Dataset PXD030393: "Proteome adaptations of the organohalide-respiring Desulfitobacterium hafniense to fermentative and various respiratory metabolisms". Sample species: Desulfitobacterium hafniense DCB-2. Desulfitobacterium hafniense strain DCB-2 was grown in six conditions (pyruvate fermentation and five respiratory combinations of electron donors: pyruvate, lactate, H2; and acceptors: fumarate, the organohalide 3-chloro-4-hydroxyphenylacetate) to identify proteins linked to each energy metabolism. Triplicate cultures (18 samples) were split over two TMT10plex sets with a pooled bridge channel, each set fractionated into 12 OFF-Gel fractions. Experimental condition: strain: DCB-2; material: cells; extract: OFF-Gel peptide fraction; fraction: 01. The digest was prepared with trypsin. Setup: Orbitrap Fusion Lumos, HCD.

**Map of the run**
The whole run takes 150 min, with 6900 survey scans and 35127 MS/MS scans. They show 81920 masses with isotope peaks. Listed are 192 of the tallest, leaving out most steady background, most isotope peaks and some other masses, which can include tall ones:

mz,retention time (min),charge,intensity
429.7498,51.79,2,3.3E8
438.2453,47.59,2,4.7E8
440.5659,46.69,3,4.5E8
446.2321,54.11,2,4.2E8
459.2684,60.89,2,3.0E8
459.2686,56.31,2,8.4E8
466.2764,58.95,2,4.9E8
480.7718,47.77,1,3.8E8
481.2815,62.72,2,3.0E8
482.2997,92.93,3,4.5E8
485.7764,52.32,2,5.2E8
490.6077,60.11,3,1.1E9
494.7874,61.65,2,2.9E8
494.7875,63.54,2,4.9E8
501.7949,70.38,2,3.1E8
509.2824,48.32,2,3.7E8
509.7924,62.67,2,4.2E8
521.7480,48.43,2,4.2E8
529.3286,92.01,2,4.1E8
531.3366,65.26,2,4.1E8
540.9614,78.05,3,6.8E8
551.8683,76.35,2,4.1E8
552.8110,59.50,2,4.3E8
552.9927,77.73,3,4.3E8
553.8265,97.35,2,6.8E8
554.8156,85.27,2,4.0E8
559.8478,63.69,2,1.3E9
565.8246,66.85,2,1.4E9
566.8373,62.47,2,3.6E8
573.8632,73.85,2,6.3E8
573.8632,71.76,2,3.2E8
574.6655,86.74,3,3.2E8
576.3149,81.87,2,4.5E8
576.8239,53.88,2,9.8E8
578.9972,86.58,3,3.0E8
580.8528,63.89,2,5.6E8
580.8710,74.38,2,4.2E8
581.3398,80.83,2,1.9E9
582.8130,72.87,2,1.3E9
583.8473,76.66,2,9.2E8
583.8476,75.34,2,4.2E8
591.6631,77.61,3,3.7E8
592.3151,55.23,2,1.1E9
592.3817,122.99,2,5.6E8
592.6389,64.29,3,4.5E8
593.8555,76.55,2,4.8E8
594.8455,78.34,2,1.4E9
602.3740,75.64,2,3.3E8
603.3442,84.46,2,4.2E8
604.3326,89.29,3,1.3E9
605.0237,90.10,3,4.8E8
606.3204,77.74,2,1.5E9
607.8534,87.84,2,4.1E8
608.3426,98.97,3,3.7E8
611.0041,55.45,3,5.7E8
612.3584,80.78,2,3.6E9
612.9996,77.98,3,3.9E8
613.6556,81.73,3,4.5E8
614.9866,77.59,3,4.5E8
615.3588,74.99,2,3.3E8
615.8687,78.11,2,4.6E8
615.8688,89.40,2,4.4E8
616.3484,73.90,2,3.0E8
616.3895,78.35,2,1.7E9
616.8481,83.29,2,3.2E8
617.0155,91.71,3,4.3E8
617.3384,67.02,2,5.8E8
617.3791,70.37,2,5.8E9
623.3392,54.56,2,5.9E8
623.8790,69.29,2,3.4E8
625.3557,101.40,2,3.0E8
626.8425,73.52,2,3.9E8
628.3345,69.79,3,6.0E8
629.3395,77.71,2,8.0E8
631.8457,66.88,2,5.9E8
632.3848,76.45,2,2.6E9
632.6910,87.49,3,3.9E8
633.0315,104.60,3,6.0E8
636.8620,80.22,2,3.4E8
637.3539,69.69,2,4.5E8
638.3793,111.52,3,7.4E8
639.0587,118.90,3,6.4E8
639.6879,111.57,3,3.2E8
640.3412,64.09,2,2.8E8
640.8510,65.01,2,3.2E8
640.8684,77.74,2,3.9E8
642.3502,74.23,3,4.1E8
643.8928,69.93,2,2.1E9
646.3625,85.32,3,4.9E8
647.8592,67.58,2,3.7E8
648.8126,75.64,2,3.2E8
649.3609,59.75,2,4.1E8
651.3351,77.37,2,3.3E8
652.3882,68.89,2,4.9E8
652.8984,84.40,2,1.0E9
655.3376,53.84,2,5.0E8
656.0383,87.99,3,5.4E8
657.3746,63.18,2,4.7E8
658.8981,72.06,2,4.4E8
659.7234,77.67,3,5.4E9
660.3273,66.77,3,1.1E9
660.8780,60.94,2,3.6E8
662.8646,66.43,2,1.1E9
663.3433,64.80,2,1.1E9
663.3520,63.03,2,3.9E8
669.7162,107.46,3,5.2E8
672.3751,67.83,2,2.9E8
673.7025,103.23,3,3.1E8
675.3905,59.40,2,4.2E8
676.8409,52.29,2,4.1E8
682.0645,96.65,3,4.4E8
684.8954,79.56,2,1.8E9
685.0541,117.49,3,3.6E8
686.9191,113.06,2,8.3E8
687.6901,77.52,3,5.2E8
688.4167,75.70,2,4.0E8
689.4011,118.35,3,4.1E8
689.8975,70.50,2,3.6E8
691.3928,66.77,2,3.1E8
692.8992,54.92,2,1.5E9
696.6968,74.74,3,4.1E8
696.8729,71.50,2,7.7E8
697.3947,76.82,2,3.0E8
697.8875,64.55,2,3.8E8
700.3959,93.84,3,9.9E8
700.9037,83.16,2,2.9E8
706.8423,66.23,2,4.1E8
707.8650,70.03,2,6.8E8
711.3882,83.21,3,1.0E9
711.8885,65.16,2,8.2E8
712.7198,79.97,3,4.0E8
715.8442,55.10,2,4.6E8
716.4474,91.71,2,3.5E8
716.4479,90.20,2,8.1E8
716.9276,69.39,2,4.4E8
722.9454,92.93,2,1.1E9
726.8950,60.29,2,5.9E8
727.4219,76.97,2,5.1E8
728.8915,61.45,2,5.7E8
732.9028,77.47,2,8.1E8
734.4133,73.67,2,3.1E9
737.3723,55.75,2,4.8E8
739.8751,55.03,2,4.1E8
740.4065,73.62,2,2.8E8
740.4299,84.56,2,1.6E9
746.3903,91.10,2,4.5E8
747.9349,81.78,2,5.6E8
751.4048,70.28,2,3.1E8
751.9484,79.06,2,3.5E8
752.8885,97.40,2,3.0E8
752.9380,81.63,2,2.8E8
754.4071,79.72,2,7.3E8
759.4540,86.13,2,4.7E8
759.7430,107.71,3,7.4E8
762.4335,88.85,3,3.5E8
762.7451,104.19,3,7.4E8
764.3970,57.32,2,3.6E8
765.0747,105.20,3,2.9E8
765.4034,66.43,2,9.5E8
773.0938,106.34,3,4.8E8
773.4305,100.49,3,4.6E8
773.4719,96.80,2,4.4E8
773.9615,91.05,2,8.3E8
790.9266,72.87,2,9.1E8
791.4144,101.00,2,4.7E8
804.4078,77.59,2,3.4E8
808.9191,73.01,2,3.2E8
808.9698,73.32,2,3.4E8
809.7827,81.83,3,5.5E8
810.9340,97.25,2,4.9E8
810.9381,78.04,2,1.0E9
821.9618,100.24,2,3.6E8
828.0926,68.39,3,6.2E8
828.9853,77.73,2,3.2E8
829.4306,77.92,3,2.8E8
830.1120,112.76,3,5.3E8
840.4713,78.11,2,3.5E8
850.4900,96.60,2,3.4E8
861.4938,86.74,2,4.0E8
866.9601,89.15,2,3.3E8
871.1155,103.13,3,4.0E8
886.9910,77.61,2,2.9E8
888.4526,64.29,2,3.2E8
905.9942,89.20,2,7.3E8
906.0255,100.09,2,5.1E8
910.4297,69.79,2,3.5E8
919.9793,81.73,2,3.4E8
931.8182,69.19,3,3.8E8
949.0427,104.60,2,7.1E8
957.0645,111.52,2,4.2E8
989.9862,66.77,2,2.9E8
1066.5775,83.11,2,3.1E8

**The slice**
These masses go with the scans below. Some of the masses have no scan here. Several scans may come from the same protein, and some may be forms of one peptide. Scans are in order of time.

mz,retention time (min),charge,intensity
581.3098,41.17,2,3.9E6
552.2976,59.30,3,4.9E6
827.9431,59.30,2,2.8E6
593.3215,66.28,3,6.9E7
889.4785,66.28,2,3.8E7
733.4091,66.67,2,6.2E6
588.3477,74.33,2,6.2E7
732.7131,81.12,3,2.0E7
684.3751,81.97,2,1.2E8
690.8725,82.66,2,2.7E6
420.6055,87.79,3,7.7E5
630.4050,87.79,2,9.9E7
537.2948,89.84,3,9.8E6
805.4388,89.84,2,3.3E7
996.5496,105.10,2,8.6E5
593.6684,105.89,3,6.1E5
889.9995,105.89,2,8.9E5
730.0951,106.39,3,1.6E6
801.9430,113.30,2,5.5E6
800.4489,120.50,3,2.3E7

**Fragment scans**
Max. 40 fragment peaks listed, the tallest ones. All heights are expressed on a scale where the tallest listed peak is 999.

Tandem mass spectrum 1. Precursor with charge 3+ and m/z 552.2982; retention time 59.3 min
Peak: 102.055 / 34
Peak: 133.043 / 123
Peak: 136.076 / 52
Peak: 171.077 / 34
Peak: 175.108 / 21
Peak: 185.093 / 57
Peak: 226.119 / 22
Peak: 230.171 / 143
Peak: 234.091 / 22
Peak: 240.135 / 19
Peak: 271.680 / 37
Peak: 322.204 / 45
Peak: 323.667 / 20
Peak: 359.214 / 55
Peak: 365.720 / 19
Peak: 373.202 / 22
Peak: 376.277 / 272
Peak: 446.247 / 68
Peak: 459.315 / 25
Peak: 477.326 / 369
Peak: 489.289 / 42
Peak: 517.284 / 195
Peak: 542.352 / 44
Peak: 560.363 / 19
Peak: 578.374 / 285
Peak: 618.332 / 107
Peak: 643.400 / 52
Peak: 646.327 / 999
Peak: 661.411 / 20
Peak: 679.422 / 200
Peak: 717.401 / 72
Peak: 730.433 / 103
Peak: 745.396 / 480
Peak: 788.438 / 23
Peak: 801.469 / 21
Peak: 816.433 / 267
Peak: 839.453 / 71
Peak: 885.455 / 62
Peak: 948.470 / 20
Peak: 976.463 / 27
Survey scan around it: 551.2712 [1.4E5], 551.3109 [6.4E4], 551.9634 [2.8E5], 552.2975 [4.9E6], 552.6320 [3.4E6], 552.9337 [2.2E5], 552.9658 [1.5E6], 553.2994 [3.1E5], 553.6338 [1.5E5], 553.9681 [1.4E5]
ID: [+229.1629]-ESAEVAC[+57.0215]TTTK[+229.1629]
Confidence in the match: 99%
Explained peaks: 376.28 y1, 477.33 y2, 578.37 y3, 679.42 y4, 839.45 y5, 359.21 b1, 446.25 b2, 517.28 b3, 646.33 b4, 745.40 b5, 816.43 b6, 976.46 b7, 459.32 y2-H2O, 560.36 y3-H2O, 661.41 y4-H2O, 489.29 a3, 618.33 a4, 717.40 a5, 788.44 a6, 948.47 a7, 102.06 imm. E, 133.04 imm. C(cam), 230.17 cleaved tag

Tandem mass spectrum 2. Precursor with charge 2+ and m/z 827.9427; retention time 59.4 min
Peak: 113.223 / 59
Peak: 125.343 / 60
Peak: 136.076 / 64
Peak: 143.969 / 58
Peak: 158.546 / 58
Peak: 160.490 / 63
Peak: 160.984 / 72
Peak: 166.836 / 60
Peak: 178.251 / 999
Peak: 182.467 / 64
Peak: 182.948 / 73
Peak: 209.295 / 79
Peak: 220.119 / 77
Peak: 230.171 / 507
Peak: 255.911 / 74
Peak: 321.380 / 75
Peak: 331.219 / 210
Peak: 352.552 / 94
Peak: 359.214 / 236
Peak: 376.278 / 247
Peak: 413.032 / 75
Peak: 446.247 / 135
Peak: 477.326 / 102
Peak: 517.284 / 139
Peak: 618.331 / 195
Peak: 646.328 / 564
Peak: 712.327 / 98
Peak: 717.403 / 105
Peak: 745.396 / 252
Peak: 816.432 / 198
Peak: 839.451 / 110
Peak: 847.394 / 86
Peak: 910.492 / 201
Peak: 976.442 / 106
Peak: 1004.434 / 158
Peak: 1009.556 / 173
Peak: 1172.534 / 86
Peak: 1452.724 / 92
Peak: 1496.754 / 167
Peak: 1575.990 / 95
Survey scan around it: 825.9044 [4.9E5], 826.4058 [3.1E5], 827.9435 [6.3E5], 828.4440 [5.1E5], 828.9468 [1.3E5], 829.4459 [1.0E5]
Same neutral mass as scan 1, in a different charge state and at about the same time. Recurring here: that scan's b2, b3, b4, b5, b6, y1, y2 and y5.
ID: [+229.1629]-ESAEVAC[+57.0215]TTTK[+229.1629]
Confidence in the match: 99%
Explained peaks: 376.28 y1, 477.33 y2, 839.45 y5, 910.49 y6, 1009.56 y7, 359.21 b1, 446.25 b2, 517.28 b3, 646.33 b4, 745.40 b5, 816.43 b6, 331.22 a1, 618.33 a4, 717.40 a5, 230.17 cleaved tag

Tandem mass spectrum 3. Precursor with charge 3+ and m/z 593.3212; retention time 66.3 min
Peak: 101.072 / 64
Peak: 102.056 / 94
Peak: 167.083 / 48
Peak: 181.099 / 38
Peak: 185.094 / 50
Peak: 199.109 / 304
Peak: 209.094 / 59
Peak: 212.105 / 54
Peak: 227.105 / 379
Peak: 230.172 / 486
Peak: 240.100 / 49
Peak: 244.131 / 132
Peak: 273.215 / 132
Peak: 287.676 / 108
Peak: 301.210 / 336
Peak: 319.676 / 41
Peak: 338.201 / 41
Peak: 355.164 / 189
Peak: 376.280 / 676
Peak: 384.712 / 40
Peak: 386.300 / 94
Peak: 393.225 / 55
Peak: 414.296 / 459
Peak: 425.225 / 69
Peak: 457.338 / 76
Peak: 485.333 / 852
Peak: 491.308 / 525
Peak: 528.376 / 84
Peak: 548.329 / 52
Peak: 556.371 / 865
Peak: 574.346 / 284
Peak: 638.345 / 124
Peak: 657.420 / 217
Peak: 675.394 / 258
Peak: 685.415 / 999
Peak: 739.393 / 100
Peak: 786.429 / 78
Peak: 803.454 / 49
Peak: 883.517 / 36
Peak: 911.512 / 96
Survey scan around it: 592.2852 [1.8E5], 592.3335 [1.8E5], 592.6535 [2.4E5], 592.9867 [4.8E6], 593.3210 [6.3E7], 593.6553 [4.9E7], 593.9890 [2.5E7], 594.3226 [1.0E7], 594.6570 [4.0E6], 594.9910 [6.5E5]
ID: [+229.1629]-ALAAEPEQTM[+15.9949]DK[+229.1629]
Confidence in the match: 99%
Explained peaks: 376.28 y1, 491.31 y2, 638.35 y3, 319.68 y3^2+, 739.39 y4, 301.21 b1, 414.30 b2, 485.33 b3, 556.37 b4, 685.42 b5, 911.51 b7, 574.35 y3-CH4SO, 287.68 y3-CH4SO^2+, 675.39 y4-CH4SO, 803.45 y5-CH4SO, 425.23 y5-H2O^2+, 273.22 a1, 386.30 a2, 457.34 a3, 528.38 a4, 657.42 a5, 883.52 a7, 199.11 internal-EP-CO, 209.09 internal-EP-H2O, 227.11 internal-EP, 355.16 internal-PEQ, 101.07 imm. Q, 102.06 imm. E, 230.17 cleaved tag

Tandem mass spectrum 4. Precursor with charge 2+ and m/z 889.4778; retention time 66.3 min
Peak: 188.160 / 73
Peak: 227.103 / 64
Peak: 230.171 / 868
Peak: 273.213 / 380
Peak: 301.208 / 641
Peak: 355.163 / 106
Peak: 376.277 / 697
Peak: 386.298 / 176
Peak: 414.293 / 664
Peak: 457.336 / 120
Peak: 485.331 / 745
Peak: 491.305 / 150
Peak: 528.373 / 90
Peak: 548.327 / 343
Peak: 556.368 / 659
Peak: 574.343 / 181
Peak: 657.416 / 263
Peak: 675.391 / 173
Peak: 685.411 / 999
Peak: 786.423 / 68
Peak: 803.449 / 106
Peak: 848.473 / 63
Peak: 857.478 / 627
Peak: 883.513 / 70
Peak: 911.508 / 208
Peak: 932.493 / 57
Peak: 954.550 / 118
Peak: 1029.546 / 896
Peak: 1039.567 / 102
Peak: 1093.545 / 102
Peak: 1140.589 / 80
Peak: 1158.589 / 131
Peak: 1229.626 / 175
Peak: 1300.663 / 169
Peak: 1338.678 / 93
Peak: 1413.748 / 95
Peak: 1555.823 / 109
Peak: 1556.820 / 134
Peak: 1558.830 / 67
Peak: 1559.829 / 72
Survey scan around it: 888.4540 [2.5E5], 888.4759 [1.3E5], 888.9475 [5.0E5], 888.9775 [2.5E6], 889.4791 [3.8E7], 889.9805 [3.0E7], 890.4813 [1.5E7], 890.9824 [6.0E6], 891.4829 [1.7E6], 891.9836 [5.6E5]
The same neutral mass as scan 3, at another charge and at about the same time. Recurring here: scan 3's b1, b2, b3, b4, b5, b7, y1 and y2.
ID: [+229.1629]-ALAAEPEQTM[+15.9949]DK[+229.1629]
Confidence in the match: 99%
Explained peaks: 376.28 y1, 491.31 y2, 1093.55 y7, 301.21 b1, 414.29 b2, 485.33 b3, 556.37 b4, 685.41 b5, 911.51 b7, 1039.57 b8, 574.34 y3-CH4SO, 675.39 y4-CH4SO, 803.45 y5-CH4SO, 932.49 y6-CH4SO, 1029.55 y7-CH4SO, 1158.59 y8-CH4SO, 1229.63 y9-CH4SO, 1300.66 y10-CH4SO, 1413.75 y11-CH4SO, 1338.68 b11-CH4SO, 273.21 a1, 386.30 a2, 457.34 a3, 528.37 a4, 657.42 a5, 883.51 a7, 857.48 p-CH4SO^2+, 227.10 internal-EP, 355.16 internal-PEQ, 230.17 cleaved tag

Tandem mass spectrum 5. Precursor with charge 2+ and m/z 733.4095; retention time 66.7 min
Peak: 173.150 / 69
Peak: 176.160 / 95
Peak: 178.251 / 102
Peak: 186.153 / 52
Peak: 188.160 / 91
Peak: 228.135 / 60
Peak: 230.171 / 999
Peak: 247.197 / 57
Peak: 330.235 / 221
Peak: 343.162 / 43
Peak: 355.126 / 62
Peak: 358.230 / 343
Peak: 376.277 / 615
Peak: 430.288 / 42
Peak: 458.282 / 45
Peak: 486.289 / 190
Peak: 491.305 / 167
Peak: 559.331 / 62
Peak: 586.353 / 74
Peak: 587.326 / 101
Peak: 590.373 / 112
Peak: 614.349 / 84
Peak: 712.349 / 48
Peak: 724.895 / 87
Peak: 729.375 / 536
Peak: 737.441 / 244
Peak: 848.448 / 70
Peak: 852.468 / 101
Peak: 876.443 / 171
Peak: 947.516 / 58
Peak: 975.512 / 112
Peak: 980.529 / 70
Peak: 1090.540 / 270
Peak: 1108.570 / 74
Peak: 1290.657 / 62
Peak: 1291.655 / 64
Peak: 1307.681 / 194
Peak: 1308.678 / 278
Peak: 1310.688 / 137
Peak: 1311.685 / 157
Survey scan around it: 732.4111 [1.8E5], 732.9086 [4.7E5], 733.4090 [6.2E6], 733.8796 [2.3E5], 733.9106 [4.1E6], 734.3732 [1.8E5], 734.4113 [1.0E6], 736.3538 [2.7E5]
ID: [+229.1629]-QQQDFVDK[+229.1629]
Confidence in the match: 99%
Explained peaks: 376.28 y1, 491.31 y2, 590.37 y3, 737.44 y4, 852.47 y5, 980.53 y6, 358.23 b1, 486.29 b2, 614.35 b3, 729.38 b4, 876.44 b5, 975.51 b6, 1090.54 b7, 712.35 b4-NH3, 330.24 a1, 586.35 a3, 848.45 a5, 947.52 a6, 724.90 p-NH3^2+, 230.17 cleaved tag

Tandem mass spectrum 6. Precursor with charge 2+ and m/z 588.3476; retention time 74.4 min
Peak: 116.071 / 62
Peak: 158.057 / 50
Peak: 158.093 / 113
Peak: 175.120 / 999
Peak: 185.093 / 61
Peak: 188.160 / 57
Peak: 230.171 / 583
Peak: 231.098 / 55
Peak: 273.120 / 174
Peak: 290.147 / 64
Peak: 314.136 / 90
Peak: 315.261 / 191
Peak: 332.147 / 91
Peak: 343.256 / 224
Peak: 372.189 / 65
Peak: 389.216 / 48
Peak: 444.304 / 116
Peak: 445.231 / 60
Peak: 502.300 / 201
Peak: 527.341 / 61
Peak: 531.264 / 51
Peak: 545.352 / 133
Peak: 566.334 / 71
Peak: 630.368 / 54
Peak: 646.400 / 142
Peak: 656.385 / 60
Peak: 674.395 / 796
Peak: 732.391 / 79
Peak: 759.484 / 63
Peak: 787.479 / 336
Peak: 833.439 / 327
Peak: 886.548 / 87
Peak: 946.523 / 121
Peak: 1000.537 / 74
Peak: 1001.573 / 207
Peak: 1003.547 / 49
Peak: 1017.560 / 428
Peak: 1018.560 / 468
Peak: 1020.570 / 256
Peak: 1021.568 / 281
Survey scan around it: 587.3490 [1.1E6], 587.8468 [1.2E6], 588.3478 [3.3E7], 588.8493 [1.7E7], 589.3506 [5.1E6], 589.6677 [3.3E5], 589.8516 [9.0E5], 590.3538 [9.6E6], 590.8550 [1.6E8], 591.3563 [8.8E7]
ID: [+229.1629]-ITTEIVDR
Confidence in the match: 99%
Explained peaks: 175.12 y1, 290.15 y2, 389.22 y3, 502.30 y4, 732.39 y6, 833.44 y7, 343.26 b1, 444.30 b2, 545.35 b3, 674.40 b4, 787.48 b5, 886.55 b6, 1001.57 b7, 158.09 y1-NH3, 273.12 y2-NH3, 372.19 y3-NH3, 527.34 b3-H2O, 656.39 b4-H2O, 315.26 a1, 646.40 a4, 759.48 a5, 231.10 internal-TE, 314.14 internal-TTE-H2O, 332.15 internal-TTE, 445.23 internal-TTEI, 230.17 cleaved tag

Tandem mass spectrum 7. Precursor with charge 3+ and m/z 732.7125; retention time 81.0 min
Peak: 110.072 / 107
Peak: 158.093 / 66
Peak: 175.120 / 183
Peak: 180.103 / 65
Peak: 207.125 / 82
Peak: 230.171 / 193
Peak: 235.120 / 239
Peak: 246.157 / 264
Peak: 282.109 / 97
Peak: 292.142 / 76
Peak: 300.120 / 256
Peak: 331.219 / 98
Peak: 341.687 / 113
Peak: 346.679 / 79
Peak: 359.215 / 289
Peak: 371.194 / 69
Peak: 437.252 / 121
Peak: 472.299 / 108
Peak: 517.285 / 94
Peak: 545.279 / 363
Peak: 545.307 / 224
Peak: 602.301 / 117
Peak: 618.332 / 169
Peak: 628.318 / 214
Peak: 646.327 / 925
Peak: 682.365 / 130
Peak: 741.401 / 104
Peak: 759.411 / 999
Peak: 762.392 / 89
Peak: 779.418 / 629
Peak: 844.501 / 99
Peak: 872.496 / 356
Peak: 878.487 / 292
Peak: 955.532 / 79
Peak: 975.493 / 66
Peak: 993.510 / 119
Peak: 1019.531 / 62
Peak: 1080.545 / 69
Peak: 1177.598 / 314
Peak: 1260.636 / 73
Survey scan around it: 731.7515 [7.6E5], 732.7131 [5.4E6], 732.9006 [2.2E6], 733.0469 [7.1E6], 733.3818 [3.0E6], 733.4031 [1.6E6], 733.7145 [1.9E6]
ID: [+229.1629]-EGETLIM[+15.9949]PSDVPHGLEAR
Confidence in the match: 99%
Explained peaks: 175.12 y1, 246.16 y2, 545.31 y5, 682.37 y6, 341.69 y6^2+, 779.42 y7, 878.49 y8, 993.51 y9, 1080.55 y10, 1177.60 y11, 359.22 b1, 545.28 b3, 646.33 b4, 759.41 b5, 872.50 b6, 1019.53 b7, 158.09 y1-NH3, 762.39 y7-NH3, 1260.64 y12-CH4SO, 628.32 b4-H2O, 741.40 b5-H2O, 955.53 b7-CH4SO, 331.22 a1, 517.29 a3, 618.33 a4, 844.50 a6, 207.13 internal-PH-CO, 235.12 internal-PH, 282.11 internal-PSD-H2O, 292.14 internal-PHG, 300.12 internal-PSD, 371.19 internal-GLEA, 110.07 imm. H, 230.17 cleaved tag

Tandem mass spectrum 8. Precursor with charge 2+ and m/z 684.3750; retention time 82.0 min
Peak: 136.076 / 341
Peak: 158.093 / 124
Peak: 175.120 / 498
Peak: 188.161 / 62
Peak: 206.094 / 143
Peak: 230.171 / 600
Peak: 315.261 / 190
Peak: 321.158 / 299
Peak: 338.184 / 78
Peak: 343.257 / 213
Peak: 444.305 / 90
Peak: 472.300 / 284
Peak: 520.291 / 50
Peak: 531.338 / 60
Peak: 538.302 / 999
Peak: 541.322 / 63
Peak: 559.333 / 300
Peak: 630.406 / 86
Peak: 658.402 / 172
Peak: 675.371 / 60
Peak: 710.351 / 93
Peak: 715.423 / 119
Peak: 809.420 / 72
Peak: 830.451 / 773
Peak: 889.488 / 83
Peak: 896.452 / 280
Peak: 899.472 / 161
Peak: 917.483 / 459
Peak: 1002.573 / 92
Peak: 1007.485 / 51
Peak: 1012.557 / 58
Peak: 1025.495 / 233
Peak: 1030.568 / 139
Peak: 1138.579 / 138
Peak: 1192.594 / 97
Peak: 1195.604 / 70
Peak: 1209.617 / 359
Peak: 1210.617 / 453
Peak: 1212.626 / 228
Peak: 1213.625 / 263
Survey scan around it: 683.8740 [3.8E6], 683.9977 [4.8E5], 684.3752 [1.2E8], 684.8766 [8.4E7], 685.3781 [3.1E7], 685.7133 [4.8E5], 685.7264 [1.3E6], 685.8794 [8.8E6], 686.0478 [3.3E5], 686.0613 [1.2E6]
ID: [+229.1629]-LESVGDSLYR
Confidence in the match: 99%
Explained peaks: 175.12 y1, 338.18 y2, 538.30 y4, 710.35 y6, 809.42 y7, 896.45 y8, 1025.50 y9, 343.26 b1, 472.30 b2, 559.33 b3, 658.40 b4, 715.42 b5, 830.45 b6, 917.48 b7, 1030.57 b8, 158.09 y1-NH3, 321.16 y2-NH3, 520.29 y4-H2O, 1007.49 y9-H2O, 541.32 b3-H2O, 899.47 b7-H2O, 1012.56 b8-H2O, 315.26 a1, 444.31 a2, 531.34 a3, 630.41 a4, 889.49 a7, 1002.57 a8, 675.37 p-H2O^2+, 136.08 imm. Y, 230.17 cleaved tag

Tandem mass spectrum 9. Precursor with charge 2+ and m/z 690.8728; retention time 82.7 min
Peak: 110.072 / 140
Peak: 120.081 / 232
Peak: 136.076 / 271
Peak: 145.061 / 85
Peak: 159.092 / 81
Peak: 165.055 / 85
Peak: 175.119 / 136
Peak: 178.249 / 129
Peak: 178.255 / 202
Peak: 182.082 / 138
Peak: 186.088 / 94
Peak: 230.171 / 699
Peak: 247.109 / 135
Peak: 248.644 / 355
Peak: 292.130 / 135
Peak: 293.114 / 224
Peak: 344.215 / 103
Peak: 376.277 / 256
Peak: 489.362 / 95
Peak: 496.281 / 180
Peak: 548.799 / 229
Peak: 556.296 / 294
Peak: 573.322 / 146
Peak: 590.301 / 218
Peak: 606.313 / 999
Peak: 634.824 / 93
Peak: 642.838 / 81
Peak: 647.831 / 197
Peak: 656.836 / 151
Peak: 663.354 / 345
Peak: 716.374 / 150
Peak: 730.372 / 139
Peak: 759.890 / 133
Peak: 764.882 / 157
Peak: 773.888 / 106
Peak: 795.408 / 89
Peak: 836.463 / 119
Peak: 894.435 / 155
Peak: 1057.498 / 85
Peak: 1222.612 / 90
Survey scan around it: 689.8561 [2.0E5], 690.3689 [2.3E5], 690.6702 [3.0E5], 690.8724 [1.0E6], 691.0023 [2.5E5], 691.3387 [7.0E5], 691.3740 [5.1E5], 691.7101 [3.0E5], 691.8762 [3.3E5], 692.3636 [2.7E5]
ID: [+229.1629]-AEDYLASLNR
Confidence in the match: 60%
Explained peaks: 175.12 y1, 836.46 y7, 136.08 imm. Y, 230.17 cleaved tag

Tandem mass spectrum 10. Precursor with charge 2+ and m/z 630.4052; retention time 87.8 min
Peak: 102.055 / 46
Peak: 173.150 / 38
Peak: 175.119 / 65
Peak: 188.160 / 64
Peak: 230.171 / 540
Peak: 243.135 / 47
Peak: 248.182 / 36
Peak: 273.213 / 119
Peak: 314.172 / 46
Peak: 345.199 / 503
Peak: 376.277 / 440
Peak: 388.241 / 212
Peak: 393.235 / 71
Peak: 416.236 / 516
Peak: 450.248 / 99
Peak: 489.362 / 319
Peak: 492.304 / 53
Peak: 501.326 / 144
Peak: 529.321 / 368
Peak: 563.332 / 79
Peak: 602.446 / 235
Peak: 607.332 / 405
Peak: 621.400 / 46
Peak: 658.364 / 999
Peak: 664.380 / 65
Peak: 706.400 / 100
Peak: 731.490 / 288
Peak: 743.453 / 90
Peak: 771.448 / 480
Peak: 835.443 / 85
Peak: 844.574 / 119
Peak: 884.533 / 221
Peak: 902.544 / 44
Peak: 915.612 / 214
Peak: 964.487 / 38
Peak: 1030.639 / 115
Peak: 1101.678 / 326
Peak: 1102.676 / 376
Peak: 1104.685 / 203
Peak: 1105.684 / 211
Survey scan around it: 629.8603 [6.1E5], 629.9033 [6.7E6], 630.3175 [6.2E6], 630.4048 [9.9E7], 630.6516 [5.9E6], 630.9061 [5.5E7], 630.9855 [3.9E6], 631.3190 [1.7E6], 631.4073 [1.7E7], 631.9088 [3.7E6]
ID: [+229.1629]-DAIEIIK[+229.1629]
Confidence in the match: 99%
Explained peaks: 376.28 y1, 489.36 y2, 602.45 y3, 731.49 y4, 844.57 y5, 915.61 y6, 345.20 b1, 416.24 b2, 529.32 b3, 658.36 b4, 771.45 b5, 884.53 b6, 388.24 a2, 501.33 a3, 743.45 a5, 621.40 p-H2O^2+, 243.14 internal-IE, 314.17 internal-AIE, 102.06 imm. E, 230.17 cleaved tag

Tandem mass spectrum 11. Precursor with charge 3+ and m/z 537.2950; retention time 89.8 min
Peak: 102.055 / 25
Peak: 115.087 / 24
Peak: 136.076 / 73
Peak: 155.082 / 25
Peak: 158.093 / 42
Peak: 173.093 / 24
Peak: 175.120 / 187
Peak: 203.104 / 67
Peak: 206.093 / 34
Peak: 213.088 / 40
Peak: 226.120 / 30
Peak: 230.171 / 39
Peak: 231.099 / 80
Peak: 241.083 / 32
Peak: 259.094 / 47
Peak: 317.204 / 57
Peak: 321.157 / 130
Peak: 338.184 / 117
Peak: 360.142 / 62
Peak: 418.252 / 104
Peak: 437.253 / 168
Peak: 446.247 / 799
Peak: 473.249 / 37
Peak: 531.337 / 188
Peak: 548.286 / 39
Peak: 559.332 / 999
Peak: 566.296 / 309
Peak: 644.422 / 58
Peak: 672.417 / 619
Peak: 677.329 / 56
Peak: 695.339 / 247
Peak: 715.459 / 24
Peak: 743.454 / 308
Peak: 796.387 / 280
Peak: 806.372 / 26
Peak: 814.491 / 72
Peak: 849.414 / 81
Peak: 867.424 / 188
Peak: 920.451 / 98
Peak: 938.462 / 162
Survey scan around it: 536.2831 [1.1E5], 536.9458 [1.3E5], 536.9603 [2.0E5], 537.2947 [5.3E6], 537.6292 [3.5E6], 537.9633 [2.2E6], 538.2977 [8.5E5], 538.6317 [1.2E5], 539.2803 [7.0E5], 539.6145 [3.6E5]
ID: [+229.1629]-SEILAATEEVYR
Confidence in the match: 99%
Explained peaks: 175.12 y1, 338.18 y2, 437.25 y3, 566.30 y4, 695.34 y5, 796.39 y6, 867.42 y7, 938.46 y8, 317.20 b1, 446.25 b2, 559.33 b3, 672.42 b4, 743.45 b5, 814.49 b6, 158.09 y1-NH3, 321.16 y2-NH3, 548.29 y4-H2O, 677.33 y5-H2O, 849.41 y7-H2O, 920.45 y8-H2O, 418.25 a2, 531.34 a3, 644.42 a4, 715.46 a5, 155.08 internal-AT-H2O, 173.09 internal-AT, 203.10 internal-TE-CO, 213.09 internal-TE-H2O, 231.10 internal-TE, 241.08 internal-EE-H2O, 259.09 internal-EE, 360.14 internal-TEE, 102.06 imm. E, 136.08 imm. Y, 230.17 cleaved tag

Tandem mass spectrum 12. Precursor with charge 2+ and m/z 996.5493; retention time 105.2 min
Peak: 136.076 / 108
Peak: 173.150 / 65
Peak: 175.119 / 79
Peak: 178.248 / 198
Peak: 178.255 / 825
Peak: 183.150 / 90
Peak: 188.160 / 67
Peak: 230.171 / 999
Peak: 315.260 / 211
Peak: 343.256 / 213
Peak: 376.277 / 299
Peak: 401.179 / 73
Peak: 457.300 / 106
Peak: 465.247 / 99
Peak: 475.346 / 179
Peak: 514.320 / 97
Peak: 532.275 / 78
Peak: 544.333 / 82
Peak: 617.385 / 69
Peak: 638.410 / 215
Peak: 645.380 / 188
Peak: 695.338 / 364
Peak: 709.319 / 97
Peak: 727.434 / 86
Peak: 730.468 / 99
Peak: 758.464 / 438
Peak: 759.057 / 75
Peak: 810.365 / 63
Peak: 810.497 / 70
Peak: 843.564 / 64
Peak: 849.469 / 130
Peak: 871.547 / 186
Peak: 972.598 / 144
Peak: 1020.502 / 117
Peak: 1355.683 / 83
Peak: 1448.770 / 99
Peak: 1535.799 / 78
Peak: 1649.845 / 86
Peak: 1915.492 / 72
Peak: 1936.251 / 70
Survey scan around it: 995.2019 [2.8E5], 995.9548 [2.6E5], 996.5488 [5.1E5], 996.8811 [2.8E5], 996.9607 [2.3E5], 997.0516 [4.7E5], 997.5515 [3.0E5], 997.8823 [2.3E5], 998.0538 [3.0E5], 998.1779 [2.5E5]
ID: [+229.1629]-LNSTLITPLDREDIY
Confidence in the match: 99%
Explained peaks: 695.34 y5, 810.37 y6, 1020.50 y8, 1448.77 y12, 1535.80 y13, 1649.85 y14, 343.26 b1, 457.30 b2, 544.33 b3, 645.38 b4, 758.46 b5, 871.55 b6, 972.60 b7, 727.43 b11^2+, 849.47 b13^2+, 315.26 a1, 617.39 a4, 730.47 a5, 401.18 internal-DRE, 136.08 imm. Y, 230.17 cleaved tag

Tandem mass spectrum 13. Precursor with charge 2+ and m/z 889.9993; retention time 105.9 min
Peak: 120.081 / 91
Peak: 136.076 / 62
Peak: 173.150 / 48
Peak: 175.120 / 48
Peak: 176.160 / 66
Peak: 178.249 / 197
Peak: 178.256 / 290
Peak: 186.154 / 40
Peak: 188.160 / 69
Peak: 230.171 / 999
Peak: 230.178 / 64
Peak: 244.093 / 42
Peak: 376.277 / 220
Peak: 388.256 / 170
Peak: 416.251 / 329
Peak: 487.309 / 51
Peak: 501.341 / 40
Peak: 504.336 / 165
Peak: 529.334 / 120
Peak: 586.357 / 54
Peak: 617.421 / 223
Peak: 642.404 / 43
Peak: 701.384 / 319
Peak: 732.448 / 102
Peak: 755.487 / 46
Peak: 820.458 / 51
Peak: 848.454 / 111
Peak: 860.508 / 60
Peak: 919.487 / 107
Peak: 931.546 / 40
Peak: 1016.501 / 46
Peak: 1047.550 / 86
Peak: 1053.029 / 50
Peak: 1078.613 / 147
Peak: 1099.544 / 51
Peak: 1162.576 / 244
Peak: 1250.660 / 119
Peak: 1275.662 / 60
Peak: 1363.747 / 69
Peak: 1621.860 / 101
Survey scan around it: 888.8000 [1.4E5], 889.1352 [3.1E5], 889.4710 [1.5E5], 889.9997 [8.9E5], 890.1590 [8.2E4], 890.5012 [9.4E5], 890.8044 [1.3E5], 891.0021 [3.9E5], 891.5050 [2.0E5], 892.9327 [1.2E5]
ID: [+229.1629]-WIGDFAQDIQK[+229.1629]
Confidence in the match: 99%
Explained peaks: 376.28 y1, 504.34 y2, 617.42 y3, 732.45 y4, 860.51 y5, 931.55 y6, 1078.61 y7, 1250.66 y9, 1363.75 y10, 416.25 b1, 529.33 b2, 586.36 b3, 701.38 b4, 848.45 b5, 919.49 b6, 1047.55 b7, 1162.58 b8, 1275.66 b9, 487.31 y2-NH3, 388.26 a1, 501.34 a2, 820.46 a5, 244.09 internal-QD, 120.08 imm. F, 230.17 cleaved tag

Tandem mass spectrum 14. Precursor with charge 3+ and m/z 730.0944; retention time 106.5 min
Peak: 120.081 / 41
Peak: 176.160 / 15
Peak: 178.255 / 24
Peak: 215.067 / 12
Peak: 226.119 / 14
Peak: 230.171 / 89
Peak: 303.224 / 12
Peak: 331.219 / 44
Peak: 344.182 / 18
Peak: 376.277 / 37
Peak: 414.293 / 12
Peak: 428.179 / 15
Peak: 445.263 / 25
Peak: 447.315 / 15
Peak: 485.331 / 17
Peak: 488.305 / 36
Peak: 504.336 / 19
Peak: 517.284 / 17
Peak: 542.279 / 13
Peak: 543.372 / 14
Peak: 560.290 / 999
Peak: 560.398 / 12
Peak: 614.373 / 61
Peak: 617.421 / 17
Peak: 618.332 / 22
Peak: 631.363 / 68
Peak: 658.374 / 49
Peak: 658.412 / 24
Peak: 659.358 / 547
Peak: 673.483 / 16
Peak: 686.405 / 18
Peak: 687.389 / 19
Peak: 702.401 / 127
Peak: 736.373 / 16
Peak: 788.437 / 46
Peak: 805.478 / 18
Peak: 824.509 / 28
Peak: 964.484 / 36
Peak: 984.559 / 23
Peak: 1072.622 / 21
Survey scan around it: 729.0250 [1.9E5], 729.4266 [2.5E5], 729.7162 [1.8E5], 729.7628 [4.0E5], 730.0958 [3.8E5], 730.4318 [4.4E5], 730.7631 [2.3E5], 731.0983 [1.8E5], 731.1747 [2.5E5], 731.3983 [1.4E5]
ID: none found

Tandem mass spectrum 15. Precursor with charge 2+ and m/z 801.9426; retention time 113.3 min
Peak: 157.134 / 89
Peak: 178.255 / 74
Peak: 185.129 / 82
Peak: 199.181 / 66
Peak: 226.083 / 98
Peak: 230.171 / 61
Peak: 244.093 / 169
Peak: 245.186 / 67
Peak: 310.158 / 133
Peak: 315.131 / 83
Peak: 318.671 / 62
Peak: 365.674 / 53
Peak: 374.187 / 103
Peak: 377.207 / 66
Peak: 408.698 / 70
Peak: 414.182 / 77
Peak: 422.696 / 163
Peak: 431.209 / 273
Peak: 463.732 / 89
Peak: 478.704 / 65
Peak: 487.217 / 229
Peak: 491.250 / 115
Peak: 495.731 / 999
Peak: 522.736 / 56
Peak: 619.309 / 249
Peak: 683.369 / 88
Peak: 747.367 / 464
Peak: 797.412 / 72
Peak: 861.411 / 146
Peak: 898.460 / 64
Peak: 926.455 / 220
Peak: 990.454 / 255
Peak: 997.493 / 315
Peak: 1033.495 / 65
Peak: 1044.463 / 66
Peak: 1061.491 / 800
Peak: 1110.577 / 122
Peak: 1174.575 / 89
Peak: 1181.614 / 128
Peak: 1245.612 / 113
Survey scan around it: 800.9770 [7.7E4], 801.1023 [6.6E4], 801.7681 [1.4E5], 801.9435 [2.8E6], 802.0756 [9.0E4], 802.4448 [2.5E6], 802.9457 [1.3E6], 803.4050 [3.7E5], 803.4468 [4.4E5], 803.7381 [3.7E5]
ID: [+229.1629]-M[+15.9949]NQQNEAIAILL
Confidence in the match: 99%
Explained peaks: 245.19 y2, 377.21 b1, 491.25 b2, 619.31 b3, 747.37 b4, 861.41 b5, 990.45 b6, 1061.49 b7, 1174.58 b8, 1245.61 b9, 683.37 b4-CH4SO, 797.41 b5-CH4SO, 926.46 b6-CH4SO, 997.49 b7-CH4SO, 1044.46 b7-NH3, 1110.58 b8-CH4SO, 1181.61 b9-CH4SO, 1033.50 a7, 315.13 internal-NEA, 230.17 cleaved tag

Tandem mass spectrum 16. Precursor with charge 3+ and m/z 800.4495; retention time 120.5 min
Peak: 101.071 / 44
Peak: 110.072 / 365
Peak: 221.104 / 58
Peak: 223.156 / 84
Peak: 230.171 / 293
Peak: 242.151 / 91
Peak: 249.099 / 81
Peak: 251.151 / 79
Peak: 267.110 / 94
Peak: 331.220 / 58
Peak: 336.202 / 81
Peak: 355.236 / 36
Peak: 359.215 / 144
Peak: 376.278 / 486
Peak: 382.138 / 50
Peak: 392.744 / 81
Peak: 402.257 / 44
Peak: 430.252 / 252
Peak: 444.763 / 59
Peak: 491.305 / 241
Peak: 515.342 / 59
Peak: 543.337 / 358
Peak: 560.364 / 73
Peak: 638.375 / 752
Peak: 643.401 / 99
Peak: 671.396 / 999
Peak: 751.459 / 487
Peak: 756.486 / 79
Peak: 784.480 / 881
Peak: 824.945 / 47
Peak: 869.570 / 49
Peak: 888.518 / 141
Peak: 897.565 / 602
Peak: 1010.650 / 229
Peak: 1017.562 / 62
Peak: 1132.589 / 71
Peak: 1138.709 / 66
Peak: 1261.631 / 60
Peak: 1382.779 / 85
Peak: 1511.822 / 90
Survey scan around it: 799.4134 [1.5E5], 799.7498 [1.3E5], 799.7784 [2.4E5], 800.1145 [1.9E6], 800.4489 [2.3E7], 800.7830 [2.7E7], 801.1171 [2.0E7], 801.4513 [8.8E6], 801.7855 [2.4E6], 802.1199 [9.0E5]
ID: [+229.1629]-EALQLLLQEDEHLFDK[+229.1629]
Confidence in the match: 99%
Explained peaks: 376.28 y1, 491.31 y2, 638.38 y3, 751.46 y4, 888.52 y5, 444.76 y5^2+, 1017.56 y6, 1132.59 y7, 1261.63 y8, 359.22 b1, 430.25 b2, 543.34 b3, 671.40 b4, 784.48 b5, 897.57 b6, 1010.65 b7, 1138.71 b8, 1382.78 b10, 1511.82 b11, 824.95 b12^2+, 331.22 a1, 402.26 a2, 515.34 a3, 643.40 a4, 756.49 a5, 869.57 a6, 223.16 internal-HL-CO, 242.15 internal-LQ, 249.10 internal-EH-H2O, 251.15 internal-HL, 267.11 internal-EH, 355.24 internal-LQL, 382.14 internal-DEH, 101.07 imm. Q, 110.07 imm. H, 230.17 cleaved tag

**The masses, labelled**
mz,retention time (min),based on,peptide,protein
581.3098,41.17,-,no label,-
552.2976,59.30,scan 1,[+229.1629]-ESAEVAC[+57.0215]TTTK[+229.1629],Phosphate transport regulator (B8FVG2)
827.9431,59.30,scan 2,[+229.1629]-ESAEVAC[+57.0215]TTTK[+229.1629],Phosphate transport regulator (B8FVG2)
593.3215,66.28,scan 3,[+229.1629]-ALAAEPEQTM[+15.9949]DK[+229.1629],Cytoplasmic chaperone TorD family protein (B8FXT7)
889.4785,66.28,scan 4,[+229.1629]-ALAAEPEQTM[+15.9949]DK[+229.1629],Cytoplasmic chaperone TorD family protein (B8FXT7)
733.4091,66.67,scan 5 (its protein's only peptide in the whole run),[+229.1629]-QQQDFVDK[+229.1629],"Transcriptional regulator, PadR-like family (B8FU21) (rests on one peptide)"
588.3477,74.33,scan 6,[+229.1629]-ITTEIVDR,Phosphate transport regulator (B8FVG2)
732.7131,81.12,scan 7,[+229.1629]-EGETLIM[+15.9949]PSDVPHGLEAR,Cupin 2 conserved barrel domain protein (B8FZW4)
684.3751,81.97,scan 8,[+229.1629]-LESVGDSLYR,Phosphate transport regulator (B8FVG2)
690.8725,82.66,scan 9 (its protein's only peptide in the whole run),[+229.1629]-AEDYLASLNR (uncertain),"Heme chaperone HemW (B8FUP1), if the peptide is right (rests on one peptide)"
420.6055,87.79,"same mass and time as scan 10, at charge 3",[+229.1629]-DAIEIIK[+229.1629],Phosphate transport regulator (B8FVG2)
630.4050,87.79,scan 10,[+229.1629]-DAIEIIK[+229.1629],Phosphate transport regulator (B8FVG2)
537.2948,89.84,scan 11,[+229.1629]-SEILAATEEVYR,Phosphate transport regulator (B8FVG2)
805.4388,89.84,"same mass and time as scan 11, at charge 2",[+229.1629]-SEILAATEEVYR,Phosphate transport regulator (B8FVG2)
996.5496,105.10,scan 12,[+229.1629]-LNSTLITPLDREDIY,Phosphate transport regulator (B8FVG2)
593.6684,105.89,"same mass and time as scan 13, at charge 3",[+229.1629]-WIGDFAQDIQK[+229.1629],Cytoplasmic chaperone TorD family protein (B8FXT7)
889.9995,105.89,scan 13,[+229.1629]-WIGDFAQDIQK[+229.1629],Cytoplasmic chaperone TorD family protein (B8FXT7)
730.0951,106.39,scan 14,no label,-
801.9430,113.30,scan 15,[+229.1629]-M[+15.9949]NQQNEAIAILL,Cytoplasmic chaperone TorD family protein (B8FXT7)
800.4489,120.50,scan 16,[+229.1629]-EALQLLLQEDEHLFDK[+229.1629],Cytoplasmic chaperone TorD family protein (B8FXT7)

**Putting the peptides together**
- Scans 1, 2, 6, 8, 10, 11 and 12: 6 peptides of Phosphate transport regulator (Dhaf_4359, B8FVG2). These scans cover residues 17-27, 56-78, 139-160 and 172-178 of its 208 residues.
- Scans 3, 4, 13, 15 and 16: 4 peptides of Cytoplasmic chaperone TorD family protein (Dhaf_4691, B8FXT7). These scans cover residues 1-12, 45-60, 71-82 and 187-197 of its 228 residues.